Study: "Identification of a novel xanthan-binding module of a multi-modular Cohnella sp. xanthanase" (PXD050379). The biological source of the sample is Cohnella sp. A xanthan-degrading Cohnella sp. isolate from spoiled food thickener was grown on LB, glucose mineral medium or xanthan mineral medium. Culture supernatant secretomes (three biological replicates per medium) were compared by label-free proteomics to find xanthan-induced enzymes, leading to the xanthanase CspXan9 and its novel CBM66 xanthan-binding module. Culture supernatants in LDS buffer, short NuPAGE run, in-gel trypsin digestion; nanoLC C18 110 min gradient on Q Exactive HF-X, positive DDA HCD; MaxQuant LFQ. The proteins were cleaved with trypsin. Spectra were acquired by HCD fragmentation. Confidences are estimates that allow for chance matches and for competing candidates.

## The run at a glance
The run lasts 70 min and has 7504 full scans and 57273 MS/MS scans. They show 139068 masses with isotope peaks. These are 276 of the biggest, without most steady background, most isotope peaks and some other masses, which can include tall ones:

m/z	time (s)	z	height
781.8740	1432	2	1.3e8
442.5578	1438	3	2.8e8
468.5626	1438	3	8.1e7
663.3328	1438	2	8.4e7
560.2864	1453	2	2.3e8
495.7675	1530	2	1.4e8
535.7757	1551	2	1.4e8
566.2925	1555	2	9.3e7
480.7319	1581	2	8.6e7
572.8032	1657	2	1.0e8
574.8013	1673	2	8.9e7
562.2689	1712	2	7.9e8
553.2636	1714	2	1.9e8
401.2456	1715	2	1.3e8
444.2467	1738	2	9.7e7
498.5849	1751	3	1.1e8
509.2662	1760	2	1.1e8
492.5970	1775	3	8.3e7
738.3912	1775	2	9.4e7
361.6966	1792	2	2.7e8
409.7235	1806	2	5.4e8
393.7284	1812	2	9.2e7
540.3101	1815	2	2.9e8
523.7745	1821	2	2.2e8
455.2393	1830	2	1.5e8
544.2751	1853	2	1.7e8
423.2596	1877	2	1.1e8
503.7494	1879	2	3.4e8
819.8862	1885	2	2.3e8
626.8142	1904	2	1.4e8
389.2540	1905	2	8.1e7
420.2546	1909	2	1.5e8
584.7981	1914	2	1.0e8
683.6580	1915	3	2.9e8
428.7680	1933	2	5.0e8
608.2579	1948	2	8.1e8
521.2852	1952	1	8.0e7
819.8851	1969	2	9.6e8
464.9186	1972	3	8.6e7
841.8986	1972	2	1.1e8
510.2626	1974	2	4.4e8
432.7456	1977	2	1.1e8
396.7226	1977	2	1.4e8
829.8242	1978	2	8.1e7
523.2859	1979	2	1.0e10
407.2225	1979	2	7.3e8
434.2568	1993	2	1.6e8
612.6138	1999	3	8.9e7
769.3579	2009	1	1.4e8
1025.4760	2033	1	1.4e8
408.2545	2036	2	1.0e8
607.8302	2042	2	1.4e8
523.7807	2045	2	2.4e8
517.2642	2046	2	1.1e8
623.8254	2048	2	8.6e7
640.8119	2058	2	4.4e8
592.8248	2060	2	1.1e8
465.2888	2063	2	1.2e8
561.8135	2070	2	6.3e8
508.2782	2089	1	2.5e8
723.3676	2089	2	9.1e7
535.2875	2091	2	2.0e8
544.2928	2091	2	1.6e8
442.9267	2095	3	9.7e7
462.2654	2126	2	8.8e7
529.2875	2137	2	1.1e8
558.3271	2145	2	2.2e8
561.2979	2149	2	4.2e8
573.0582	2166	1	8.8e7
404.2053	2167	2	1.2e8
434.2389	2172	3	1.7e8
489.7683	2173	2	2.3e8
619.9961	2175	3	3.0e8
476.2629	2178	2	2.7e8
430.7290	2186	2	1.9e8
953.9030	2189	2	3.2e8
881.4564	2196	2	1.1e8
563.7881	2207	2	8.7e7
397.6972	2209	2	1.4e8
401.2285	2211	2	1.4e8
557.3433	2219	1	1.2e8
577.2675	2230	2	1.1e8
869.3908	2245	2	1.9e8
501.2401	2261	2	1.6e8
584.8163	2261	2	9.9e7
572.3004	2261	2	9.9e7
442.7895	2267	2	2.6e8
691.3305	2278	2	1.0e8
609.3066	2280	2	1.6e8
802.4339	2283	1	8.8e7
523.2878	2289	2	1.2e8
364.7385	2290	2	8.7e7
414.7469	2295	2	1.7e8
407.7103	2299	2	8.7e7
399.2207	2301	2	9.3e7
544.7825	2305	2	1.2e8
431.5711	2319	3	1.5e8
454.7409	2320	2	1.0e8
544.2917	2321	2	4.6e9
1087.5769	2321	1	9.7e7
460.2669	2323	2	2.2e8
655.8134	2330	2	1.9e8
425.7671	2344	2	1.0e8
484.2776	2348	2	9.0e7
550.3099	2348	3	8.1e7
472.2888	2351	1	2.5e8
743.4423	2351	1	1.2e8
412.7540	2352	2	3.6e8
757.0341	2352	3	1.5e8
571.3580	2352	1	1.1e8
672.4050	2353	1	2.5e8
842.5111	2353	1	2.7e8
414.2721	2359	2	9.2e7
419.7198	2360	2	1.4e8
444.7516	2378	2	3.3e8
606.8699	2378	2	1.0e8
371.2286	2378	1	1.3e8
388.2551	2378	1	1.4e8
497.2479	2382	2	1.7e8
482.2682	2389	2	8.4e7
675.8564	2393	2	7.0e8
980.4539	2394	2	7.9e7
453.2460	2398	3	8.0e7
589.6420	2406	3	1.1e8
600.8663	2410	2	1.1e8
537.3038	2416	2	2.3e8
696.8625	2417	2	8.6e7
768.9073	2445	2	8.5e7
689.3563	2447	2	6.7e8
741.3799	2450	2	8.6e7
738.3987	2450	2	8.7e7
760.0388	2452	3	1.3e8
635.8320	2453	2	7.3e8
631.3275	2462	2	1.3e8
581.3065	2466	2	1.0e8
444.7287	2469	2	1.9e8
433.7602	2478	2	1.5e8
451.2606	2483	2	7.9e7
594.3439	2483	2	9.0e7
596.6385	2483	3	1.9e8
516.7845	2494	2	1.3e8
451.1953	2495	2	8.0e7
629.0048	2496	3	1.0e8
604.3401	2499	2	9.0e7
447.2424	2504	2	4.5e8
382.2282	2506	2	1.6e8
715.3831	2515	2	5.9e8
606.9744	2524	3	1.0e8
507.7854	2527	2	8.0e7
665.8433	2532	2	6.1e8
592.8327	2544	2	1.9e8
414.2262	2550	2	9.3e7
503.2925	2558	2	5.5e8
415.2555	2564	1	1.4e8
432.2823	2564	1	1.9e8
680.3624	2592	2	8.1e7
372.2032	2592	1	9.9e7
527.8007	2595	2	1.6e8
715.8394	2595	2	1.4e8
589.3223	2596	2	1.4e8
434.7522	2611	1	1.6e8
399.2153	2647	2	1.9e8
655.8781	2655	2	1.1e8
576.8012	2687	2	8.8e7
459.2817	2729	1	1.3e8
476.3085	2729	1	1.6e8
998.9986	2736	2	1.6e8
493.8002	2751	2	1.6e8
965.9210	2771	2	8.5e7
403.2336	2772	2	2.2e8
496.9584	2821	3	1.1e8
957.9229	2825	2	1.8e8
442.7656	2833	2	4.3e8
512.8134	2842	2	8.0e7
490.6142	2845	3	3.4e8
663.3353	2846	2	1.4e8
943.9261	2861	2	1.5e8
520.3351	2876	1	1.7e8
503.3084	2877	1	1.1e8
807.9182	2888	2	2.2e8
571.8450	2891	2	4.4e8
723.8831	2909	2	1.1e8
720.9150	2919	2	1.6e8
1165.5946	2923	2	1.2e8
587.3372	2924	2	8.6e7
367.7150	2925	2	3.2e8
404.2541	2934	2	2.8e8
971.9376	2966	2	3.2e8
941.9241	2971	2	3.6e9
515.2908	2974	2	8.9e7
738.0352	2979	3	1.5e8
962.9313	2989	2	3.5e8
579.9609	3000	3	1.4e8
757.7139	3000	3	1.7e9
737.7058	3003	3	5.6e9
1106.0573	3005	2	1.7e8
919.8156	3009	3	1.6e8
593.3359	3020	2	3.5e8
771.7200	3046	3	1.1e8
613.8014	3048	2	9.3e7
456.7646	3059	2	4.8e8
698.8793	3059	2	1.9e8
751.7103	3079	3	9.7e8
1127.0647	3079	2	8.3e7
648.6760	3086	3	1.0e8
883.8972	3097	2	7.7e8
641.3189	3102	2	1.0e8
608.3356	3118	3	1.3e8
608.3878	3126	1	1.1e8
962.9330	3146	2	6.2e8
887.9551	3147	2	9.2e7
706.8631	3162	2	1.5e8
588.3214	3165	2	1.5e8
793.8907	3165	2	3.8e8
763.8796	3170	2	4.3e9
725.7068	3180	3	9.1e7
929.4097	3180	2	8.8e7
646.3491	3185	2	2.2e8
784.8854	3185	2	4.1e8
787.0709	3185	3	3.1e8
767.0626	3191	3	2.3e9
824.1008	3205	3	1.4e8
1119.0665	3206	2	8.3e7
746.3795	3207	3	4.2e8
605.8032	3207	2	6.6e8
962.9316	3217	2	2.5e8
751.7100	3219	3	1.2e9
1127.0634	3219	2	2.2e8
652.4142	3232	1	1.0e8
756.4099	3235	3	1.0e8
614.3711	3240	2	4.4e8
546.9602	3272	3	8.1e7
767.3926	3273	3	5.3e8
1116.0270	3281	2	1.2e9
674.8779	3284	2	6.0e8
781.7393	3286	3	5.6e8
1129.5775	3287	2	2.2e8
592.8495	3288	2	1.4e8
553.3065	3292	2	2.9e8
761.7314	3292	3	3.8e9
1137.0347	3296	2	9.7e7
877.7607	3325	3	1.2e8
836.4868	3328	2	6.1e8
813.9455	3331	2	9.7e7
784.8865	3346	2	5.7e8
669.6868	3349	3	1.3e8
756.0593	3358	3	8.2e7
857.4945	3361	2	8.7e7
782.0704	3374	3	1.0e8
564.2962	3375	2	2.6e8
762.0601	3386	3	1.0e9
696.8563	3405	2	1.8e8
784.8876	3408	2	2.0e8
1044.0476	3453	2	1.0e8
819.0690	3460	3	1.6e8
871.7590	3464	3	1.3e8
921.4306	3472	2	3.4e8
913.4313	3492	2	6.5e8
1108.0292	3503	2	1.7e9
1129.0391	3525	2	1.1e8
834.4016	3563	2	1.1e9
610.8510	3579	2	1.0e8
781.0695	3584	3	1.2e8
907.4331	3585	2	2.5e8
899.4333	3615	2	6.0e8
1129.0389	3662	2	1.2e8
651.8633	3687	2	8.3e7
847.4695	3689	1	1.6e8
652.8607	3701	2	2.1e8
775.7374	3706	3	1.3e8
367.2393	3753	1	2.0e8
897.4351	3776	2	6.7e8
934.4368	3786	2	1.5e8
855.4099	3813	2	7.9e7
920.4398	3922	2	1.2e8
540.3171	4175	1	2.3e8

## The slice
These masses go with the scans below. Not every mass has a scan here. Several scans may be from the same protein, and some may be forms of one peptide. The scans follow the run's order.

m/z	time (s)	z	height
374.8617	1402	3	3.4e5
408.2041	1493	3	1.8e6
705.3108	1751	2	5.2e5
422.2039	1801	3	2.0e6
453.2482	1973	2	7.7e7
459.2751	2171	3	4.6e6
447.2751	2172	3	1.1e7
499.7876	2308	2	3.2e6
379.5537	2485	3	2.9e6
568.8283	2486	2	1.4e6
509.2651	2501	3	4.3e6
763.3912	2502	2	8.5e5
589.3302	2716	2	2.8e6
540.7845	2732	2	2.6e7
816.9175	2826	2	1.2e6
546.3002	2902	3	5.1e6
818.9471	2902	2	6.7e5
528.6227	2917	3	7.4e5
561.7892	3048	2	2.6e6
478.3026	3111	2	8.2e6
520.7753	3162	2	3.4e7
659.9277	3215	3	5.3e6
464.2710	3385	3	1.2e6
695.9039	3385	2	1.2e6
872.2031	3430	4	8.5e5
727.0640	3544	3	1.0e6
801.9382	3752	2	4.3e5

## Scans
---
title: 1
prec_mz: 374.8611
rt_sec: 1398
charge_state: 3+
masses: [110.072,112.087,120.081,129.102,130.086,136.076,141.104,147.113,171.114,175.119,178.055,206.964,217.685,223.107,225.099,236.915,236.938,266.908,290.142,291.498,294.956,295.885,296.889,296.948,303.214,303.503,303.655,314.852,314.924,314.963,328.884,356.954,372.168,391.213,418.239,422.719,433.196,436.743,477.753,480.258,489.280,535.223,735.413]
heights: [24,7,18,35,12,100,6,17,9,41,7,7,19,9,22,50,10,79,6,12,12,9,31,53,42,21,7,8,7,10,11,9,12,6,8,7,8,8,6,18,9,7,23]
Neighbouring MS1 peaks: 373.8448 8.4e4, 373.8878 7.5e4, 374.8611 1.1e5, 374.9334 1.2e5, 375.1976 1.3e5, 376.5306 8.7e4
Assignment: YSHFVADKR (prob. 0.98)
Source protein: a variant or close relative of Aldehyde-alcohol dehydrogenase (DFP98_13171, A0A3D9ICS6, Cohnella phaseoli)
Fragment assignments: Imm-H = 110.072, Imm-R-NH3 = 112.087, Imm-F = 120.081, Imm-Y = 136.076, y1 = 175.119, a2 = 223.107, y7+++ = 291.498, y2 = 303.214, internal-SHF = 372.168, y3 = 418.239, y7++ = 436.743, y8++ = 480.258, y4 = 489.280, b4 = 535.223, y6 = 735.413

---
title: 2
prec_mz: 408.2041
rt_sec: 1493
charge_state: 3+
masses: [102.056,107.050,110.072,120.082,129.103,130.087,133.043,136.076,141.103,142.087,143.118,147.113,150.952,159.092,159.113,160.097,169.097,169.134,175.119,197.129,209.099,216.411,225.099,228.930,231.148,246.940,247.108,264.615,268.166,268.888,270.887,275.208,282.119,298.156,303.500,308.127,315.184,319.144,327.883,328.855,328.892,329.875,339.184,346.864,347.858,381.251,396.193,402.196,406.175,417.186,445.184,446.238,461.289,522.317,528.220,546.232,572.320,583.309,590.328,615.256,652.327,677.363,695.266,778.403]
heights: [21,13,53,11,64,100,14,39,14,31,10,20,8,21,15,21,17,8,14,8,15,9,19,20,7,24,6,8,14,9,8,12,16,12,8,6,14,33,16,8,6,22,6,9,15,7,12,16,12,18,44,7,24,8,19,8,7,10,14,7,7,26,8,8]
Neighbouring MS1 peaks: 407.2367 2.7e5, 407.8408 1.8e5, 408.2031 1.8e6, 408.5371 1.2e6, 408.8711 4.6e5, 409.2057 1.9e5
Assignment: HSGYTSEWKK (prob. 0.90)
Source protein: Large ribosomal subunit protein uL23 (rplW, A0ABT6TC19, Cohnella hashimotonis)
Fragment assignments: Imm-E = 102.056, Imm-H = 110.072, y1-H2O = 129.103, y1-NH3 = 130.087, Imm-Y = 136.076, y1 = 147.113, Imm-W = 159.092, b2 = 225.099, y3++ = 231.148, b5-H2O++ = 264.615, y2 = 275.208, b3 = 282.119, b6-H2O++ = 308.127, internal-WK = 315.184, y5++ = 339.184, p-H2O+++ = 402.196, a4 = 417.186, b4 = 445.184, y3 = 461.289, b5-H2O = 528.220, b5 = 546.232, y4-H2O = 572.320, y4 = 590.328, b6-H2O = 615.256, y5 = 677.363, y6 = 778.403

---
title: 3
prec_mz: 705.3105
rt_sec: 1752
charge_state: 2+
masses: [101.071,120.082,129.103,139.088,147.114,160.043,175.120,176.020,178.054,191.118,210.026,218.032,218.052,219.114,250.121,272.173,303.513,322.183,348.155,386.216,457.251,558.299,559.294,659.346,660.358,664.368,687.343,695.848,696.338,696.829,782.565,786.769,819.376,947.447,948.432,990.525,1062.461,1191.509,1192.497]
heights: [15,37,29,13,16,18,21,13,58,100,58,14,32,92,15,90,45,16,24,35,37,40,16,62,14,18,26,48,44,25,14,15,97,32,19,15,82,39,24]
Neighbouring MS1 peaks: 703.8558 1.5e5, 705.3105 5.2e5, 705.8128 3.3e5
Assignment: AFEDQC[Carbamidomethyl]TTANPR (prob. 0.99)
Source protein: Aldehyde-alcohol dehydrogenase (DFP98_13171, A0A3D9ICS6, Cohnella phaseoli)
Fragment assignments: Imm-Q = 101.071, Imm-F = 120.082, y1 = 175.120, a2 = 191.118, b2 = 219.114, y2 = 272.173, b3 = 348.155, y3 = 386.216, y4 = 457.251, y5 = 558.299, y6 = 659.346, y7 = 819.376, y8 = 947.447, y9 = 1062.461, y10 = 1191.509

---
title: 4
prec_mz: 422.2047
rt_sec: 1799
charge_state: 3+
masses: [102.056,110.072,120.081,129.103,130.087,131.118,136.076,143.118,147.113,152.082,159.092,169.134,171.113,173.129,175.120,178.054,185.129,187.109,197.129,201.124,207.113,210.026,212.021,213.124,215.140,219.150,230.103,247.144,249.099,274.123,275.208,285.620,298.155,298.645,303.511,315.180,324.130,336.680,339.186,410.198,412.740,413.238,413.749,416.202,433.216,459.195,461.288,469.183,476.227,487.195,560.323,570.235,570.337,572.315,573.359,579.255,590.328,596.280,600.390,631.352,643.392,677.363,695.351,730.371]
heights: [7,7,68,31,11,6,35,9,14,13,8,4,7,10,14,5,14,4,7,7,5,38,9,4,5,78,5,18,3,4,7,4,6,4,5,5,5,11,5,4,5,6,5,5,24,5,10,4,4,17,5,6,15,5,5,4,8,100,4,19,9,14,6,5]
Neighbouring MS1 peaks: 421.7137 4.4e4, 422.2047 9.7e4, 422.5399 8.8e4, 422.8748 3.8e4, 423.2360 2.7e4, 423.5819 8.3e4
Against scan 2, the neutral mass is about 42.00 Da heavier. Recurring here: scan 2's y1, y2, y3, y4, y5 and y5++. Moved by the same mass: scan 2's b3 to 324.130, b4 to 487.195.
Assignment: [Acetyl]-HSGYTSEWKK (prob. 0.85)
Source protein: Large ribosomal subunit protein uL23 (rplW, A0ABT6TC19, Cohnella hashimotonis)
Fragment assignments: Imm-E = 102.056, Imm-H = 110.072, y1-H2O = 129.103, y1-NH3 = 130.087, Imm-Y = 136.076, y1 = 147.113, a1 = 152.082, Imm-W = 159.092, b2-H2O = 249.099, y2 = 275.208, b5-H2O++ = 285.620, b3 = 324.130, y5++ = 339.186, p-H2O+++ = 416.202, y3 = 461.288, b4-H2O = 469.183, b4 = 487.195, b5-H2O = 570.235, y4-H2O = 572.315, y4 = 590.328, y5 = 677.363

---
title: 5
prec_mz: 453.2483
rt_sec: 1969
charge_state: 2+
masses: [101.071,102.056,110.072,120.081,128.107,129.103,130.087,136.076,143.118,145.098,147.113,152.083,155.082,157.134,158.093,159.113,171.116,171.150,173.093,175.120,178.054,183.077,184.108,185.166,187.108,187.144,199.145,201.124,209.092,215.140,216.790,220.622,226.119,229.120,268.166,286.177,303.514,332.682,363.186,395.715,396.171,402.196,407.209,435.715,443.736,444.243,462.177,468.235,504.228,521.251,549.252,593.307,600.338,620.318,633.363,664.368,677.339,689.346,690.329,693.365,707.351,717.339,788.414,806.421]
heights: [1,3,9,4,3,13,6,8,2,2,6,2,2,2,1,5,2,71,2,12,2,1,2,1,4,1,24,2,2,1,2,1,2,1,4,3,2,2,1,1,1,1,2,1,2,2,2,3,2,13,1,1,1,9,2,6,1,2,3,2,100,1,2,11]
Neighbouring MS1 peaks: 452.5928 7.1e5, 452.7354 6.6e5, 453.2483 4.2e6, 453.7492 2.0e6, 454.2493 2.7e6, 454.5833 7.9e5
Assignment: VVSVNTMR (prob. 0.99)
Source protein: Large ribosomal subunit protein uL23 (rplW, A0ABT6TC19, Cohnella hashimotonis)
Fragment assignments: y1-NH3 = 158.093, internal-VS-CO = 159.113, a2 = 171.150, y1 = 175.120, internal-VS = 187.108, b2 = 199.145, b3-H2O = 268.166, b3 = 286.177, y3 = 407.209, p-H2O++ = 444.243, y4-NH3 = 504.228, y4 = 521.251, b6 = 600.338, y5 = 620.318, y6-H2O = 689.346, y6-NH3 = 690.329, y6 = 707.351, y7-H2O = 788.414, y7 = 806.421

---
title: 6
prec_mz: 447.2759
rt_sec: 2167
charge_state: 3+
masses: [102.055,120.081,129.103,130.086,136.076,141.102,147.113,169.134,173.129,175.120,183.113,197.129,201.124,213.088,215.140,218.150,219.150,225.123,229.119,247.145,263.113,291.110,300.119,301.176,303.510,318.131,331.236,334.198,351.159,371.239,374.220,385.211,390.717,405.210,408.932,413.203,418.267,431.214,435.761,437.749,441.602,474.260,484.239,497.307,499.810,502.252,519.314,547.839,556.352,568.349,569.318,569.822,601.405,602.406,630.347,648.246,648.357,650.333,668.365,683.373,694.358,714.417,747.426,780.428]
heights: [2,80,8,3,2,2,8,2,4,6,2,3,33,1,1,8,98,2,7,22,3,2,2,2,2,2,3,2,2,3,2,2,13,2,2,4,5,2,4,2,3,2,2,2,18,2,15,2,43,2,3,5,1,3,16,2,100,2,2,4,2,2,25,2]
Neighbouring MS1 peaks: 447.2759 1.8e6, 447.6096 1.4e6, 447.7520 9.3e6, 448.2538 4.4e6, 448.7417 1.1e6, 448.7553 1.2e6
Assignment: DIIKRPVITER (prob. 0.80) or DLIKRPVITER (prob. 0.20)
Mass alone cannot separate the I and L versions.
Source protein: Large ribosomal subunit protein uL23 (rplW, A0ABT6TC19, Cohnella hashimotonis)
Fragment assignments (first sequence): Imm-E = 102.055, y1 = 175.120, a2 = 201.124, b2 = 229.119, y9+++ = 371.239, y3 = 405.210, y10+++ = 408.932, y7++ = 435.761, p-NH3+++ = 441.602, y8++ = 499.810, y9-NH3++ = 547.839, y9++ = 556.352, y6 = 714.417

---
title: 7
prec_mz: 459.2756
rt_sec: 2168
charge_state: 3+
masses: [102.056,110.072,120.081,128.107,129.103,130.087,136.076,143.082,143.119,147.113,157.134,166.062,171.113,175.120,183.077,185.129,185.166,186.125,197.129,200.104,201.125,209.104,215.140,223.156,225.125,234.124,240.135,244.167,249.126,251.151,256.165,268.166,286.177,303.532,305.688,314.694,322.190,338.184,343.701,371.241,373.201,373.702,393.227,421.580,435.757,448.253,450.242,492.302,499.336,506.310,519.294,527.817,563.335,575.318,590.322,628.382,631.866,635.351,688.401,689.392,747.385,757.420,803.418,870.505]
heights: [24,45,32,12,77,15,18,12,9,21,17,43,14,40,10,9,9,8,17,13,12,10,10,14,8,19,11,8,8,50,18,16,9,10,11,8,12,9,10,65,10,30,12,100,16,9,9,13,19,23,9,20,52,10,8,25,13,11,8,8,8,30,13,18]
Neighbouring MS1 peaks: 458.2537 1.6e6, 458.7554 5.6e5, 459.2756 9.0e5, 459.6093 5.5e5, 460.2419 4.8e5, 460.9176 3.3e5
Assignment: IHAALLEEKPVR (prob. 0.99)
Source protein: Ribosome-binding ATPase YchF (ychF, A0ABT6TU18, Cohnella hashimotonis)
Fragment assignments: Imm-E = 102.056, Imm-H = 110.072, internal-AA = 143.082, internal-AL-CO = 157.134, y1 = 175.120, internal-AL = 185.129, y3++ = 186.125, internal-PV = 197.129, internal-HA = 209.104, a2 = 223.156, b2 = 251.151, internal-AAL = 256.165, y5-H2O++ = 305.688, y5++ = 314.694, b3 = 322.190, y3 = 371.241, b4 = 393.227, y11+++ = 421.580, y7++ = 435.757, y8++ = 492.302, y4 = 499.336, b5 = 506.310, y9++ = 527.817, y10++ = 563.335, y5 = 628.382, y11++ = 631.866, y6 = 757.420, y7 = 870.505

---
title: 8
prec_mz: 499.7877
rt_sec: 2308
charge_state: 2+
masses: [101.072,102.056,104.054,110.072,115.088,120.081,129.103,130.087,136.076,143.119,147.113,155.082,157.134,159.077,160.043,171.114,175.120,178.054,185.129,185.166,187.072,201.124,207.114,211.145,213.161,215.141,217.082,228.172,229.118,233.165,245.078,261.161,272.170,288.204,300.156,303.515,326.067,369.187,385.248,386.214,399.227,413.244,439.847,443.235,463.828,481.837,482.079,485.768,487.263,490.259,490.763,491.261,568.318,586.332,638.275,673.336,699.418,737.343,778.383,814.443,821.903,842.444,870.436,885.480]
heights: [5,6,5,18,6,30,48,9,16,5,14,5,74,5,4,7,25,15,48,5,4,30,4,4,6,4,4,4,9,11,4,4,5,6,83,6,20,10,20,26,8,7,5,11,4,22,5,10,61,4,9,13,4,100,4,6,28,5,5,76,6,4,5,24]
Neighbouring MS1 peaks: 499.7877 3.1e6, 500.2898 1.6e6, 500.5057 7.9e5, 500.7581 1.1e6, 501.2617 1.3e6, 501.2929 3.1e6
Assignment: LADIVTPNR (prob. 0.99)
Source protein: Ribosome-binding ATPase YchF (ychF, A0ABT6TU18, Cohnella hashimotonis)
Fragment assignments: a2 = 157.134, internal-AD-CO = 159.077, y1 = 175.120, b2 = 185.129, internal-IV-CO = 185.166, internal-AD = 187.072, internal-VT = 201.124, internal-IV = 213.161, internal-DI = 229.118, b3 = 300.156, y3-NH3 = 369.187, a4 = 385.248, y3 = 386.214, internal-ADIV = 399.227, b4 = 413.244, y4 = 487.263, y5-H2O = 568.318, y5 = 586.332, y6 = 699.418, y7 = 814.443, y8 = 885.480

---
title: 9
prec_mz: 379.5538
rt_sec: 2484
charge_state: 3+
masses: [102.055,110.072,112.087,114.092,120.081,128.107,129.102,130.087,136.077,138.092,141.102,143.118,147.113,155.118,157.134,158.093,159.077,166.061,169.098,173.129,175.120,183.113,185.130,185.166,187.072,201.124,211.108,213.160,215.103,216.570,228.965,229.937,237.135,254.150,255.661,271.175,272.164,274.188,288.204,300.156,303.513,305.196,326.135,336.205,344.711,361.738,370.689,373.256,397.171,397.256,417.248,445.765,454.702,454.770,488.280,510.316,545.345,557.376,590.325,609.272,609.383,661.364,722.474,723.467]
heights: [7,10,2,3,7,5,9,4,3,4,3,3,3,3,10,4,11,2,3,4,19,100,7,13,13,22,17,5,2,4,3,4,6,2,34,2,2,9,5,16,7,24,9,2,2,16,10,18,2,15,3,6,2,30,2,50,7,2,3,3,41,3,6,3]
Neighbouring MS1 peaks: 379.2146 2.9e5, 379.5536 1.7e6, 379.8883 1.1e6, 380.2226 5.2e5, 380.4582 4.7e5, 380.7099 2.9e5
Assignment: EVDAIVHVVR (prob. 0.99)
Source protein: Ribosome-binding ATPase YchF (ychF, A0ABT6TU18, Cohnella hashimotonis)
Fragment assignments: a1 = 102.055, Imm-H = 110.072, Imm-R-NH3 = 112.087, internal-AI-CO = 157.134, y1-NH3 = 158.093, internal-DA-CO = 159.077, y1 = 175.120, internal-AI = 185.130, internal-IV-CO = 185.166, internal-DA = 187.072, a2 = 201.124, b2-H2O = 211.108, internal-IV = 213.160, internal-VD = 215.103, internal-VH = 237.135, y4++ = 255.661, y2 = 274.188, internal-DAI = 300.156, y8+++ = 303.513, y5++ = 305.196, b3-H2O = 326.135, internal-VHV = 336.205, y6++ = 361.738, y3 = 373.256, b4-H2O = 397.171, y7++ = 397.256, y8-H2O++ = 445.765, y8++ = 454.770, y4 = 510.316, y5 = 609.383, y6 = 722.474

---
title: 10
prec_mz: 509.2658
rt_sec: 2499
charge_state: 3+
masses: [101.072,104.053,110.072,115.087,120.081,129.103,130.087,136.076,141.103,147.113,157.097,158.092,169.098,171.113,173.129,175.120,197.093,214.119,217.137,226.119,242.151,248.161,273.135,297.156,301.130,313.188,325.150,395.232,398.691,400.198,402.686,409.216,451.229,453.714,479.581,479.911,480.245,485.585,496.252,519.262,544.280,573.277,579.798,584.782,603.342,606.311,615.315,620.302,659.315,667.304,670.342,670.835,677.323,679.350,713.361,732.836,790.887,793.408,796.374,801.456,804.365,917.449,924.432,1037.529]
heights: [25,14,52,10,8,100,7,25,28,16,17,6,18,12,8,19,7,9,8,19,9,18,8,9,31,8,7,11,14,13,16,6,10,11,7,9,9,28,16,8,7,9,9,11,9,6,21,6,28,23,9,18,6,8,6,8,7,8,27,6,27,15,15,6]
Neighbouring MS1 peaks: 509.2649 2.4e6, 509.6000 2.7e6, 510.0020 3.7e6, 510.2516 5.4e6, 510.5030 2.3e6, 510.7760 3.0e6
Assignment: APQAAAVIHTDFER (prob. 0.99)
Source protein: Ribosome-binding ATPase YchF (ychF, A0ABT6TU18, Cohnella hashimotonis)
Fragment assignments: Imm-Q = 101.072, Imm-H = 110.072, Imm-F = 120.081, a2 = 141.103, y1-NH3 = 158.092, b2 = 169.098, y1 = 175.120, internal-AAA = 214.119, y3++ = 226.119, internal-AAV = 242.151, b3 = 297.156, internal-AAAV = 313.188, y5-H2O++ = 325.150, y6++ = 402.686, y3 = 451.229, y13+++ = 485.585, y9++ = 544.280, y10++ = 579.798, y11-H2O++ = 606.311, y11++ = 615.315, y5 = 667.304, y12-H2O++ = 670.342, y12-NH3++ = 670.835, y12++ = 679.350, y6 = 804.365, y7 = 917.449
Likely interfering peptide: GVYHVQNAMIQHYYTGR (4+, m/z 510.00): b2 = 157.097, y4 = 496.252, y5 = 659.315, y6 = 796.374, y7 = 924.432

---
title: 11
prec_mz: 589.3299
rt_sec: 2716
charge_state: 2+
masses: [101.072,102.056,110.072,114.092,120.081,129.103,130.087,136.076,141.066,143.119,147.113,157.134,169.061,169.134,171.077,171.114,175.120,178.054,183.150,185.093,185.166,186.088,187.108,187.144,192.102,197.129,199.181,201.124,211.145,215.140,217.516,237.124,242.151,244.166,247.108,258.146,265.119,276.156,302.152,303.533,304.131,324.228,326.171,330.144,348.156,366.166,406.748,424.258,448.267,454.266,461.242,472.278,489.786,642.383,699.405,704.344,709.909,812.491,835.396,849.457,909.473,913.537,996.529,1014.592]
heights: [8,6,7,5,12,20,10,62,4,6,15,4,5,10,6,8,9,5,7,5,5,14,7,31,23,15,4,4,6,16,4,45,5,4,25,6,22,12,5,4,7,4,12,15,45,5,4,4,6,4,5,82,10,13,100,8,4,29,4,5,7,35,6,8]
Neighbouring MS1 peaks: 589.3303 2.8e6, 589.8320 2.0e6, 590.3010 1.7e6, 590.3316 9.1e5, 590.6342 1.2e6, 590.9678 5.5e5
Assignment: YTTIGGIPVEK (prob. 0.99)
Source protein: Malate dehydrogenase (mdh, A0A3D9KDZ7, Cohnella phaseoli)
Fragment assignments: Imm-E = 102.056, y1-H2O = 129.103, y1-NH3 = 130.087, Imm-Y = 136.076, internal-IG-CO = 143.119, y1 = 147.113, internal-PV-CO = 169.134, internal-IG = 171.114, internal-IP-CO = 183.150, internal-TI-CO = 187.144, internal-PV = 197.129, internal-IP = 211.145, internal-TI = 215.140, a2 = 237.124, b2-H2O = 247.108, y2-H2O = 258.146, b2 = 265.119, y2 = 276.156, internal-PVE = 326.171, b3-H2O = 348.156, b3 = 366.166, y8++ = 406.748, y9-H2O++ = 448.267, y4-H2O = 454.266, b4-H2O = 461.242, y4 = 472.278, y6 = 642.383, y7 = 699.405, y8 = 812.491, y9 = 913.537, y10 = 1014.592

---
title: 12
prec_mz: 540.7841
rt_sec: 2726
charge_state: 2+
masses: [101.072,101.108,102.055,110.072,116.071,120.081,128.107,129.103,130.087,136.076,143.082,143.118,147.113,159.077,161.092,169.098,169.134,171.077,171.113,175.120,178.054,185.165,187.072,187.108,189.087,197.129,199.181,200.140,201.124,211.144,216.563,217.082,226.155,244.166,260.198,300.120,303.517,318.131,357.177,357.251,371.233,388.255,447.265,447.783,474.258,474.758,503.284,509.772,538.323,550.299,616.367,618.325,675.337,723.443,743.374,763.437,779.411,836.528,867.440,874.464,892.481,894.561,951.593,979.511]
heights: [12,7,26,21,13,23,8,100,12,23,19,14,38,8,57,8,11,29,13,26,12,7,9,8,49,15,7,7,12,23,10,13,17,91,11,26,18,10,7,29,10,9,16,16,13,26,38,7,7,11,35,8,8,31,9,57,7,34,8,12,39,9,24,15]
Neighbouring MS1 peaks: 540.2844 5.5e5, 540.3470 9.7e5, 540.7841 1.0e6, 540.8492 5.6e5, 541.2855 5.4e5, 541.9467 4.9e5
Assignment: TSEFIDQLK (prob. 0.99)
Source protein: Large ribosomal subunit protein uL23 (rplW, A0ABT6TC19, Cohnella hashimotonis)
Fragment assignments: Imm-Q = 101.072, Imm-K = 101.108, Imm-E = 102.055, Imm-F = 120.081, y1-H2O = 129.103, y1-NH3 = 130.087, y1 = 147.113, a2 = 161.092, b2-H2O = 171.077, b2 = 189.087, y2 = 260.198, b3-H2O = 300.120, b3 = 318.131, internal-IDQ = 357.177, y3-NH3 = 371.233, y3 = 388.255, y4 = 503.284, y5 = 616.367, y6 = 763.437, y7-H2O = 874.464, y7 = 892.481, y8 = 979.511
Likely interfering peptide: KGPVLIDIPK (2+, m/z 540.35): y2 = 244.166, y3 = 357.251, b7 = 723.443, b8 = 836.528, y9 = 951.593

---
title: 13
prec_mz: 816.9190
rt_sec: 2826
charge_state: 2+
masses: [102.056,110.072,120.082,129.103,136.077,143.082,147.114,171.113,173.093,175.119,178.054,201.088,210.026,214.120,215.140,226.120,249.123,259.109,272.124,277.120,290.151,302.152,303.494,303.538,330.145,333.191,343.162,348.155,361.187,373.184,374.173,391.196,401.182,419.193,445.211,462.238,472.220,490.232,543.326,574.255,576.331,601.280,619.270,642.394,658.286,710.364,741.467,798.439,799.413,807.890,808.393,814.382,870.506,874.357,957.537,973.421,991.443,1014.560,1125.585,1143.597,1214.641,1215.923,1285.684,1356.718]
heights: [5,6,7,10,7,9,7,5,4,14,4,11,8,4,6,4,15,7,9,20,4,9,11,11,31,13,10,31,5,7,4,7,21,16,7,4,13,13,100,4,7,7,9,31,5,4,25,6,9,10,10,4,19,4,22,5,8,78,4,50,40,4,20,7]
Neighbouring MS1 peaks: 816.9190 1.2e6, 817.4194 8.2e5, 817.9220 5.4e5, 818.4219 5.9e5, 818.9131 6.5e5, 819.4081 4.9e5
Assignment: EFAAAEGSEVVPISAR (prob. 0.99)
Source protein: Ribosome-binding ATPase YchF (ychF, A0ABT6TU18, Cohnella hashimotonis)
Fragment assignments: a1 = 102.056, Imm-F = 120.082, internal-AA = 143.082, internal-AE-CO = 173.093, y1 = 175.119, internal-AE = 201.088, internal-AAA = 214.120, a2 = 249.123, b2-H2O = 259.109, internal-AAE = 272.124, b2 = 277.120, internal-FAA = 290.151, b3-H2O = 330.145, y3 = 333.191, internal-AAAE = 343.162, b3 = 348.155, internal-FAAA = 361.187, a4 = 391.196, b4-H2O = 401.182, b4 = 419.193, a5 = 462.238, b5-H2O = 472.220, b5 = 490.232, y5 = 543.326, b6 = 619.270, y6 = 642.394, b7-H2O = 658.286, y7 = 741.467, p-NH3++ = 808.393, y8 = 870.506, b9-H2O = 874.357, y9 = 957.537, b10-H2O = 973.421, b10 = 991.443, y10 = 1014.560, y11-H2O = 1125.585, y11 = 1143.597, y12 = 1214.641, y13 = 1285.684, y14 = 1356.718

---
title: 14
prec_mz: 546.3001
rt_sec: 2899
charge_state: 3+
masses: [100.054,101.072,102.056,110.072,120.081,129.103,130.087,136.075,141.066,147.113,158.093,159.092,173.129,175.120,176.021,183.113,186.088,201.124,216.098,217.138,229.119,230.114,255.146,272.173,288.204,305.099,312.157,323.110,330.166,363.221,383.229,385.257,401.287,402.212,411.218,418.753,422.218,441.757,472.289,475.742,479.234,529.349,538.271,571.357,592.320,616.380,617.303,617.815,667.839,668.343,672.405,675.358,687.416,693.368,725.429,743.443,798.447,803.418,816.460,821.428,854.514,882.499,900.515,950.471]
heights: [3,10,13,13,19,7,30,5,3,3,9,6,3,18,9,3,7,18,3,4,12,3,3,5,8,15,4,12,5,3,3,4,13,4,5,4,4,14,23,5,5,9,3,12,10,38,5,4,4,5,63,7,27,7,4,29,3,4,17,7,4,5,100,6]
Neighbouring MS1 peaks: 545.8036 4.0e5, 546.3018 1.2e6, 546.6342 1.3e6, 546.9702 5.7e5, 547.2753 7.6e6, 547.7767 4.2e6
Assignment: NAVHGLTQEASQLIR (prob. 0.99)
Source protein: DUF948 domain-containing protein (KB449_18170, A0ABT6TJ93, Cohnella hashimotonis)
Fragment assignments: Imm-Q = 101.072, Imm-E = 102.056, Imm-H = 110.072, a2 = 158.093, y1 = 175.120, b2 = 186.088, y2 = 288.204, y3 = 401.287, b8-H2O++ = 402.212, b8++ = 411.218, b4 = 422.218, b9++ = 475.742, b5 = 479.234, y4 = 529.349, b6 = 592.320, y5 = 616.380, b7-H2O = 675.358, y6 = 687.416, b7 = 693.368, y7-H2O = 798.447, b8-H2O = 803.418, y7 = 816.460, b8 = 821.428, b9 = 950.471

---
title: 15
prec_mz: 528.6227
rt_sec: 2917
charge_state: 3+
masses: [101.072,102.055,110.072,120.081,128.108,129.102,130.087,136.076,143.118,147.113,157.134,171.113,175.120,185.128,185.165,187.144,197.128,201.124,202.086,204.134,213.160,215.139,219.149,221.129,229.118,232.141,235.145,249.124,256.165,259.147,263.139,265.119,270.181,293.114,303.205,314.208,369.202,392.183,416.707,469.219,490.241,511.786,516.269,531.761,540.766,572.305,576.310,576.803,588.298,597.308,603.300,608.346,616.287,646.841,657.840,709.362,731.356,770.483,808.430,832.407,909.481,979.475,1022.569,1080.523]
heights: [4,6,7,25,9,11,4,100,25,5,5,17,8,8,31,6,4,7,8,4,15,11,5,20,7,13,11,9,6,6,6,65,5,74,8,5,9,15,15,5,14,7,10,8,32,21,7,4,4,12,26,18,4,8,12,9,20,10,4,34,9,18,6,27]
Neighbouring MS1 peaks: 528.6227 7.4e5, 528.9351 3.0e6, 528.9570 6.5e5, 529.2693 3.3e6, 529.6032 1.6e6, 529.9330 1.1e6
Assignment: GLVYELTVHPGDVGK (prob. 0.99)
Source protein: RNA-binding protein KhpA (khpA, A0ABT6TI33, Cohnella hashimotonis)
Fragment assignments: Imm-E = 102.055, Imm-H = 110.072, y1-H2O = 129.102, y1-NH3 = 130.087, Imm-Y = 136.076, a2 = 143.118, y1 = 147.113, b2 = 171.113, y2 = 204.134, b3 = 270.181, y3 = 303.205, internal-LTV = 314.208, y10++ = 511.786, y6 = 572.305, y11++ = 576.310, y12++ = 657.840, y7 = 709.362, y8 = 808.430, y9 = 909.481, y10 = 1022.569
Likely interfering peptide: YEVITFTQSFHGR (3+, m/z 528.93): y1 = 175.120, y2 = 232.141, b2 = 293.114, y3 = 369.202, b3 = 392.183, y4 = 516.269, y5 = 603.300, y6 = 731.356, y7 = 832.407, y8 = 979.475, y9 = 1080.523

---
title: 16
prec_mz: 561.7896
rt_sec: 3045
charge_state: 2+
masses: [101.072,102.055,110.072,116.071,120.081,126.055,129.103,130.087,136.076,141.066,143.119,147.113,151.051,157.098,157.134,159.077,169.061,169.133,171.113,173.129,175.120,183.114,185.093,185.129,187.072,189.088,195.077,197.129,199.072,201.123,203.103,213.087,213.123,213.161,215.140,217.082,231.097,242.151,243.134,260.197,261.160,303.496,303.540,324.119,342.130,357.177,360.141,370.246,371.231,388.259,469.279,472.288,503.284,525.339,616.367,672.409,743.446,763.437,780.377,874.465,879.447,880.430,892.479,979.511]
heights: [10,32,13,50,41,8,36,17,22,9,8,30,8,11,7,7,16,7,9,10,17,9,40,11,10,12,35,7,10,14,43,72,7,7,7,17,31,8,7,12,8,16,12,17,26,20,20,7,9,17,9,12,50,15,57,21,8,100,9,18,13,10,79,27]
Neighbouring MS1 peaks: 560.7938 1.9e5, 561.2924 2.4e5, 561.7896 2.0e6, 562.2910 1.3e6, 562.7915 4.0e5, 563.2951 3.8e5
Relative to scan 12, this peptide measures about 42.01 Da heavier. Shared peaks include that scan's y1, y2, y3, y4, y5, y6, y7 and y8. Shifted by that mass: scan 12's b2 to 231.097, b3 to 360.141.
Assignment: [Acetyl]-TSEFIDQLK (prob. 0.85)
Source protein: Large ribosomal subunit protein uL23 (rplW, A0ABT6TC19, Cohnella hashimotonis)
Fragment assignments: Imm-Q = 101.072, Imm-E = 102.055, a1 = 116.071, Imm-F = 120.081, y1-H2O = 129.103, y1-NH3 = 130.087, y1 = 147.113, internal-SE-CO = 189.088, internal-SE-H2O = 199.072, a2 = 203.103, b2-H2O = 213.087, internal-SE = 217.082, b2 = 231.097, internal-QL = 242.151, y2 = 260.197, internal-FI = 261.160, b3-H2O = 342.130, internal-IDQ = 357.177, b3 = 360.141, y3-H2O = 370.246, y3-NH3 = 371.231, y3 = 388.259, y4 = 503.284, y5 = 616.367, y6 = 763.437, y7-H2O = 874.465, y7 = 892.479, y8 = 979.511

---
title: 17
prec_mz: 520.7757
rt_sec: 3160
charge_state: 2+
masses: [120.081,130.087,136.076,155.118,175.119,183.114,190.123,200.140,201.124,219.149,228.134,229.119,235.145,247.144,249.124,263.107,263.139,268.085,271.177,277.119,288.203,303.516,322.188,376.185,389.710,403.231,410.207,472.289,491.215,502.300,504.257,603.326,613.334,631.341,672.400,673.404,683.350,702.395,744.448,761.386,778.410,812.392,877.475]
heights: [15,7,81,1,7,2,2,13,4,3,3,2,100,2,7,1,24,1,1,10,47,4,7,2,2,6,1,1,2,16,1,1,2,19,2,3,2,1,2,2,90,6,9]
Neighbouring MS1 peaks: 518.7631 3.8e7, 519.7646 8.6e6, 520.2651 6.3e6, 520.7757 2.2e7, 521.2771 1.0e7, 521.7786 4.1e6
Assignment: YVFEVDLR (prob. 0.99)
Source protein: Large ribosomal subunit protein uL23 (rplW, A0ABT6TC19, Cohnella hashimotonis)
Fragment assignments: Imm-F = 120.081, Imm-Y = 136.076, y1 = 175.119, internal-EV-CO = 201.124, internal-VF-CO = 219.149, internal-EV = 229.119, a2 = 235.145, internal-VF = 247.144, internal-FE-CO = 249.124, b2 = 263.139, y2-NH3 = 271.177, internal-FE = 277.119, y2 = 288.203, internal-VFE = 376.185, y6++ = 389.710, y3 = 403.231, b3 = 410.207, internal-FEVD = 491.215, y4 = 502.300, y5-H2O = 613.334, y5 = 631.341, y6-NH3 = 761.386, y6 = 778.410, y7 = 877.475

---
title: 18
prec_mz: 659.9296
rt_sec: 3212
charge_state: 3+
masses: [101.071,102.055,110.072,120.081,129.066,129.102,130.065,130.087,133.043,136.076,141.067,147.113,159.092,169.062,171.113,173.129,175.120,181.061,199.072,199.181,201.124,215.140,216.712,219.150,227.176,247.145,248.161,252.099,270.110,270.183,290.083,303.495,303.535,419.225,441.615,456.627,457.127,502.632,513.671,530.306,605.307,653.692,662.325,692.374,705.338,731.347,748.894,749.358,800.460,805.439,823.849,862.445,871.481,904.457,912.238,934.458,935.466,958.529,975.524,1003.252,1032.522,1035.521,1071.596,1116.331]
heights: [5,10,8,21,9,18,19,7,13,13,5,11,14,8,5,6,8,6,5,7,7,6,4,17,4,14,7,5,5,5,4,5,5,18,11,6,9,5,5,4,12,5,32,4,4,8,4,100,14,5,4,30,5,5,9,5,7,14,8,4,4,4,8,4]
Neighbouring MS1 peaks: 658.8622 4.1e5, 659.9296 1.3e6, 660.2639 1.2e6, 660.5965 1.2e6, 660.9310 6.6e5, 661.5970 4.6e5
Assignment: unassigned

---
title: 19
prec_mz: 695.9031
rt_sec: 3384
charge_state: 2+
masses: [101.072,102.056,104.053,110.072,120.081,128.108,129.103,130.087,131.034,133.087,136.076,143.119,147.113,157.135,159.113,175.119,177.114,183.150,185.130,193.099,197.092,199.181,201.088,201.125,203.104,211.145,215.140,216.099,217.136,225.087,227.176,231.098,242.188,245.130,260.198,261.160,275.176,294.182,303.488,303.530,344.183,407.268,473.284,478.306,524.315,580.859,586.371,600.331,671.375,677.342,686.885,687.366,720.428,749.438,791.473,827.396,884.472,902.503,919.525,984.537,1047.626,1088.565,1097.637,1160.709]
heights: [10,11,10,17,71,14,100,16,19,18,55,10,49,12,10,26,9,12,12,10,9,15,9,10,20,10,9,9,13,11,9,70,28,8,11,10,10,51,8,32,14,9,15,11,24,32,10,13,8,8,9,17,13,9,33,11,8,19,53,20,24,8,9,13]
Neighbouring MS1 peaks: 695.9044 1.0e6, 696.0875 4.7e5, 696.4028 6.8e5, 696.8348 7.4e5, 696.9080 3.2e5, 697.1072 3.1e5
Assignment: TEIKQAIEAIFK (prob. 0.99)
Source protein: Large ribosomal subunit protein uL23 (rplW, A0ABT6TC19, Cohnella hashimotonis)
Fragment assignments: Imm-Q = 101.072, Imm-E = 102.056, Imm-F = 120.081, y1-H2O = 129.103, y1-NH3 = 130.087, y1 = 147.113, internal-AI-CO = 157.135, internal-AI = 185.130, internal-EA = 201.088, a2 = 203.104, b2 = 231.098, internal-IK = 242.188, internal-IF = 261.160, y2 = 294.182, b3 = 344.183, y3 = 407.268, y4 = 478.306, y9++ = 524.315, y10++ = 580.859, b5 = 600.331, b6 = 671.375, y6 = 720.428, y7 = 791.473, y8-NH3 = 902.503, y8 = 919.525, b9 = 984.537, y9 = 1047.626, b10 = 1097.637, y10 = 1160.709

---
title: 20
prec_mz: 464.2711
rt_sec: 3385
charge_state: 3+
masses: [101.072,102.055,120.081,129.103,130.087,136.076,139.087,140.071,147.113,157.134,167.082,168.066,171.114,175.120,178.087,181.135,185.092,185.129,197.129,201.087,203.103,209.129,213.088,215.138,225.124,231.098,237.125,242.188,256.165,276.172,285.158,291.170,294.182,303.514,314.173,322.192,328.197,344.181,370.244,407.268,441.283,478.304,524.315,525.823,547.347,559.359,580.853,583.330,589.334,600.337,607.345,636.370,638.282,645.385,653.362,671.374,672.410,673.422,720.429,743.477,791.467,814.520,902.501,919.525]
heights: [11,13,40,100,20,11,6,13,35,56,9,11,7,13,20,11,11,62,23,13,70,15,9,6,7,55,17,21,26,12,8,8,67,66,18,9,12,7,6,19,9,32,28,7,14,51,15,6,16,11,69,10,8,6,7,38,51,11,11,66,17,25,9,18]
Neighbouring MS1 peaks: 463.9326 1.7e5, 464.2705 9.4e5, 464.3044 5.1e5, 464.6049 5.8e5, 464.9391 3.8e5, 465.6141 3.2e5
The same neutral mass as scan 19, at another charge and at about the same time. Recurring here: scan 19's y2, y3, y4, y6, y7, y8, y9++ and y10++.
Assignment: TEIKQAIEAIFK (prob. 0.99)
Source protein: Large ribosomal subunit protein uL23 (rplW, A0ABT6TC19, Cohnella hashimotonis)
Fragment assignments: Imm-Q = 101.072, Imm-E = 102.055, Imm-F = 120.081, y1-H2O = 129.103, y1-NH3 = 130.087, y1 = 147.113, internal-AI-CO = 157.134, internal-AI = 185.129, internal-EA = 201.087, a2 = 203.103, b2-H2O = 213.088, b2 = 231.098, internal-IK = 242.188, y2-H2O = 276.172, y2 = 294.182, internal-AIE = 314.173, internal-KQA = 328.197, b3 = 344.181, internal-IKQ = 370.244, y3 = 407.268, internal-IKQA = 441.283, y4 = 478.304, y9++ = 524.315, y10++ = 580.853, y5-H2O = 589.334, b5 = 600.337, y5 = 607.345, y11-H2O++ = 636.370, y11++ = 645.385, b6-H2O = 653.362, b6 = 671.374, y6 = 720.429, y7 = 791.467, y8-NH3 = 902.501, y8 = 919.525

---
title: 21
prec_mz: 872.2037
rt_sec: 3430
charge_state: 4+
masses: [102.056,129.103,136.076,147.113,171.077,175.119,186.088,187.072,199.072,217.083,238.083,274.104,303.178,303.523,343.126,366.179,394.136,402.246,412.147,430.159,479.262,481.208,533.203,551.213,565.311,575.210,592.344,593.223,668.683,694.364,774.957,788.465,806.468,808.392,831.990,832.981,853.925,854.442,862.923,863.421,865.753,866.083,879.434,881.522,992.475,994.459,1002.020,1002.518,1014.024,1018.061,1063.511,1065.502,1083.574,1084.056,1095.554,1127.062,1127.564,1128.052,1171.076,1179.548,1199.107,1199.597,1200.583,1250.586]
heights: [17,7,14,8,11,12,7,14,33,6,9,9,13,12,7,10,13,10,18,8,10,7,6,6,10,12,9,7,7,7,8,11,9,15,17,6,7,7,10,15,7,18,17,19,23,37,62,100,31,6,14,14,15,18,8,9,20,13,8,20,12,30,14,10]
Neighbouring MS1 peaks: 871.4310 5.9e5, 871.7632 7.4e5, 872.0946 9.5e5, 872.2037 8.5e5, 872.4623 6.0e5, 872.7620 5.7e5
Assignment: DLHLLTIKPVLYAANVSEGEAANADANEYVQR as its M+1 isotope (prob. 0.99)
Source protein: Ribosome-binding ATPase YchF (ychF, A0ABT6TU18, Cohnella hashimotonis)
Fragment assignments: Imm-E = 102.056, Imm-Y = 136.076, y1 = 175.119, internal-SEG = 274.104, y2 = 303.178, b3 = 366.179, y3 = 402.246, internal-DANE = 430.159, b4 = 479.262, y4 = 565.311, b5 = 592.344, y5 = 694.364, b14++ = 774.957, b7-H2O = 788.465, b7 = 806.468, y6 = 808.392, b15++ = 831.990, y7 = 879.434, b16++ = 881.522, y8 = 994.459, b19++ = 1018.061, y9 = 1065.502, y10 = 1179.548, y11 = 1250.586

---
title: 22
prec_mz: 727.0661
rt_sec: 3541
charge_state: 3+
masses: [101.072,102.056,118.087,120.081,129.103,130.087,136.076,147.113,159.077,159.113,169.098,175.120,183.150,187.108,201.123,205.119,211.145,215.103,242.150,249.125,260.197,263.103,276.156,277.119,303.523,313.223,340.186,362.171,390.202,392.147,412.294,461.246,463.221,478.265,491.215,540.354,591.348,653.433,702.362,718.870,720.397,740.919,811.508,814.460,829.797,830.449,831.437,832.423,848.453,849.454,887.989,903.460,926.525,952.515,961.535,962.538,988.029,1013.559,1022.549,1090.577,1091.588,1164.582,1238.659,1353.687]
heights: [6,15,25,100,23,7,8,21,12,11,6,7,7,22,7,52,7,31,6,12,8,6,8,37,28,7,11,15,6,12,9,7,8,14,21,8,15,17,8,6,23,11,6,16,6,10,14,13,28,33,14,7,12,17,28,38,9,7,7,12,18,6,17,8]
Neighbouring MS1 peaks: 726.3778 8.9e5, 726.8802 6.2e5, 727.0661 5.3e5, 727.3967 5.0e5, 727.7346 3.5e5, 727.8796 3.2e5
Assignment: KAIVQLSADSKPLEFFEASV (prob. 0.99)
Source protein: Large ribosomal subunit protein uL23 (rplW, A0ABT6TC19, Cohnella hashimotonis)
Fragment assignments: Imm-Q = 101.072, Imm-E = 102.056, y1 = 118.087, Imm-F = 120.081, y2-H2O = 187.108, y2 = 205.119, y3 = 276.156, b3 = 313.223, internal-PLE = 340.186, internal-LEF = 390.202, b4 = 412.294, b5 = 540.354, b6 = 653.433, b14++ = 740.919, b8 = 811.508, b15++ = 814.460, b16++ = 887.989, b9 = 926.525, b17++ = 952.515, b18++ = 988.029, b10 = 1013.559, b19-H2O++ = 1022.549

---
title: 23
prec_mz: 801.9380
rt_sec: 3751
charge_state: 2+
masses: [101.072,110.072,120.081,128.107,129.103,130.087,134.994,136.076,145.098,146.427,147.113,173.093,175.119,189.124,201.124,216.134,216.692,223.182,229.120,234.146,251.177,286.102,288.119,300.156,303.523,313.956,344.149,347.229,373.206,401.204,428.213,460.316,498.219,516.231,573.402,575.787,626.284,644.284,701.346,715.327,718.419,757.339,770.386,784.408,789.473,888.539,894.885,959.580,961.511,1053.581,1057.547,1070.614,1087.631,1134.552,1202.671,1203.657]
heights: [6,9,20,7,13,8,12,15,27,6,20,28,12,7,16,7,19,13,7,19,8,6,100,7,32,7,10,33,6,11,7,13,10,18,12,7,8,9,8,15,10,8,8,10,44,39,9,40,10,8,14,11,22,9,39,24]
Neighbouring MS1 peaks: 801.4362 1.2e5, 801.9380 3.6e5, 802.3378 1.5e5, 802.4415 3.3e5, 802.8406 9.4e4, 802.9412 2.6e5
Assignment: TADLDQAVTDLILSK (prob. 0.99)
Source protein: Aldehyde-alcohol dehydrogenase (DFP98_13171, A0A3D9ICS6, Cohnella phaseoli)
Fragment assignments: Imm-Q = 101.072, y1-H2O = 129.103, y1-NH3 = 130.087, a2 = 145.098, y1 = 147.113, b2 = 173.093, internal-VT = 201.124, y2-H2O = 216.134, internal-DL = 229.120, y2 = 234.146, b3 = 288.119, internal-ADL = 300.156, internal-DLD = 344.149, y3 = 347.229, a4 = 373.206, b4 = 401.204, internal-LDQA = 428.213, y4 = 460.316, b5-H2O = 498.219, b5 = 516.231, y5 = 573.402, b6-H2O = 626.284, b6 = 644.284, b7 = 715.327, y7 = 789.473, y8 = 888.539, y9 = 959.580, y10-NH3 = 1070.614, y10 = 1087.631, y11 = 1202.671

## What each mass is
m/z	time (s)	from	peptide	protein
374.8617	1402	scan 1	YSHFVADKR	a variant or close relative of Aldehyde-alcohol dehydrogenase (A0A3D9ICS6)
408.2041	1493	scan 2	HSGYTSEWKK	rplW
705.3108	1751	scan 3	AFEDQC[Carbamidomethyl]TTANPR	Aldehyde-alcohol dehydrogenase (A0A3D9ICS6)
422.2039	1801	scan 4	[Acetyl]-HSGYTSEWKK	rplW
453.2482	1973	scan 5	VVSVNTMR	rplW
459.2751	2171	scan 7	IHAALLEEKPVR	ychF
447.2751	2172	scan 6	DIIKRPVITER (I or L uncertain)	rplW
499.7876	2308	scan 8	LADIVTPNR	ychF
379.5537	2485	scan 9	EVDAIVHVVR	ychF
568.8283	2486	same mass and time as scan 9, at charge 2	EVDAIVHVVR	ychF
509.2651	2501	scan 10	APQAAAVIHTDFER	ychF
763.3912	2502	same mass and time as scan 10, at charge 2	APQAAAVIHTDFER	ychF
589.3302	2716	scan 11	YTTIGGIPVEK	mdh
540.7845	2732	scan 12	TSEFIDQLK	rplW
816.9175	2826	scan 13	EFAAAEGSEVVPISAR	ychF
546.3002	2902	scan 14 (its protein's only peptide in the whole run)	NAVHGLTQEASQLIR	DUF948 domain-containing protein (A0ABT6TJ93) (rests on one peptide)
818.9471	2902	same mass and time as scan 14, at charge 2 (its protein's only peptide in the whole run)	NAVHGLTQEASQLIR	DUF948 domain-containing protein (A0ABT6TJ93) (rests on one peptide)
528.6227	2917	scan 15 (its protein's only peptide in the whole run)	GLVYELTVHPGDVGK	khpA (rests on one peptide)
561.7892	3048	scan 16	[Acetyl]-TSEFIDQLK	rplW
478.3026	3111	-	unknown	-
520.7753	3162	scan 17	YVFEVDLR	rplW
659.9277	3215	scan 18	unknown	-
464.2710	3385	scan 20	TEIKQAIEAIFK	rplW
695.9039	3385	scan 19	TEIKQAIEAIFK	rplW
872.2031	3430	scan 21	DLHLLTIKPVLYAANVSEGEAANADANEYVQR as its M+1 isotope	ychF
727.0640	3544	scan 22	KAIVQLSADSKPLEFFEASV	rplW
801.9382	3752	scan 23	TADLDQAVTDLILSK	Aldehyde-alcohol dehydrogenase (A0A3D9ICS6)

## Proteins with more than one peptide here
- Scans 1, 3 and 23: 3 peptides of Aldehyde-alcohol dehydrogenase (DFP98_13171, A0A3D9ICS6, Cohnella phaseoli) or of its close relatives.
- Scans 2, 4, 5, 6, 12, 16, 17, 19, 20 and 22: 7 peptides of Large ribosomal subunit protein uL23 (rplW, A0ABT6TC19, Cohnella hashimotonis). These scans cover residues 6-33, 37-48, 51-58 and 69-97 of its 97 residues.
- Scans 7, 8, 9, 10, 13 and 21: 6 peptides of Ribosome-binding ATPase YchF (ychF, A0ABT6TU18, Cohnella hashimotonis). These scans cover residues 54-62, 96-105, 168-179, 193-224, 227-242 and 304-317 of its 366 residues.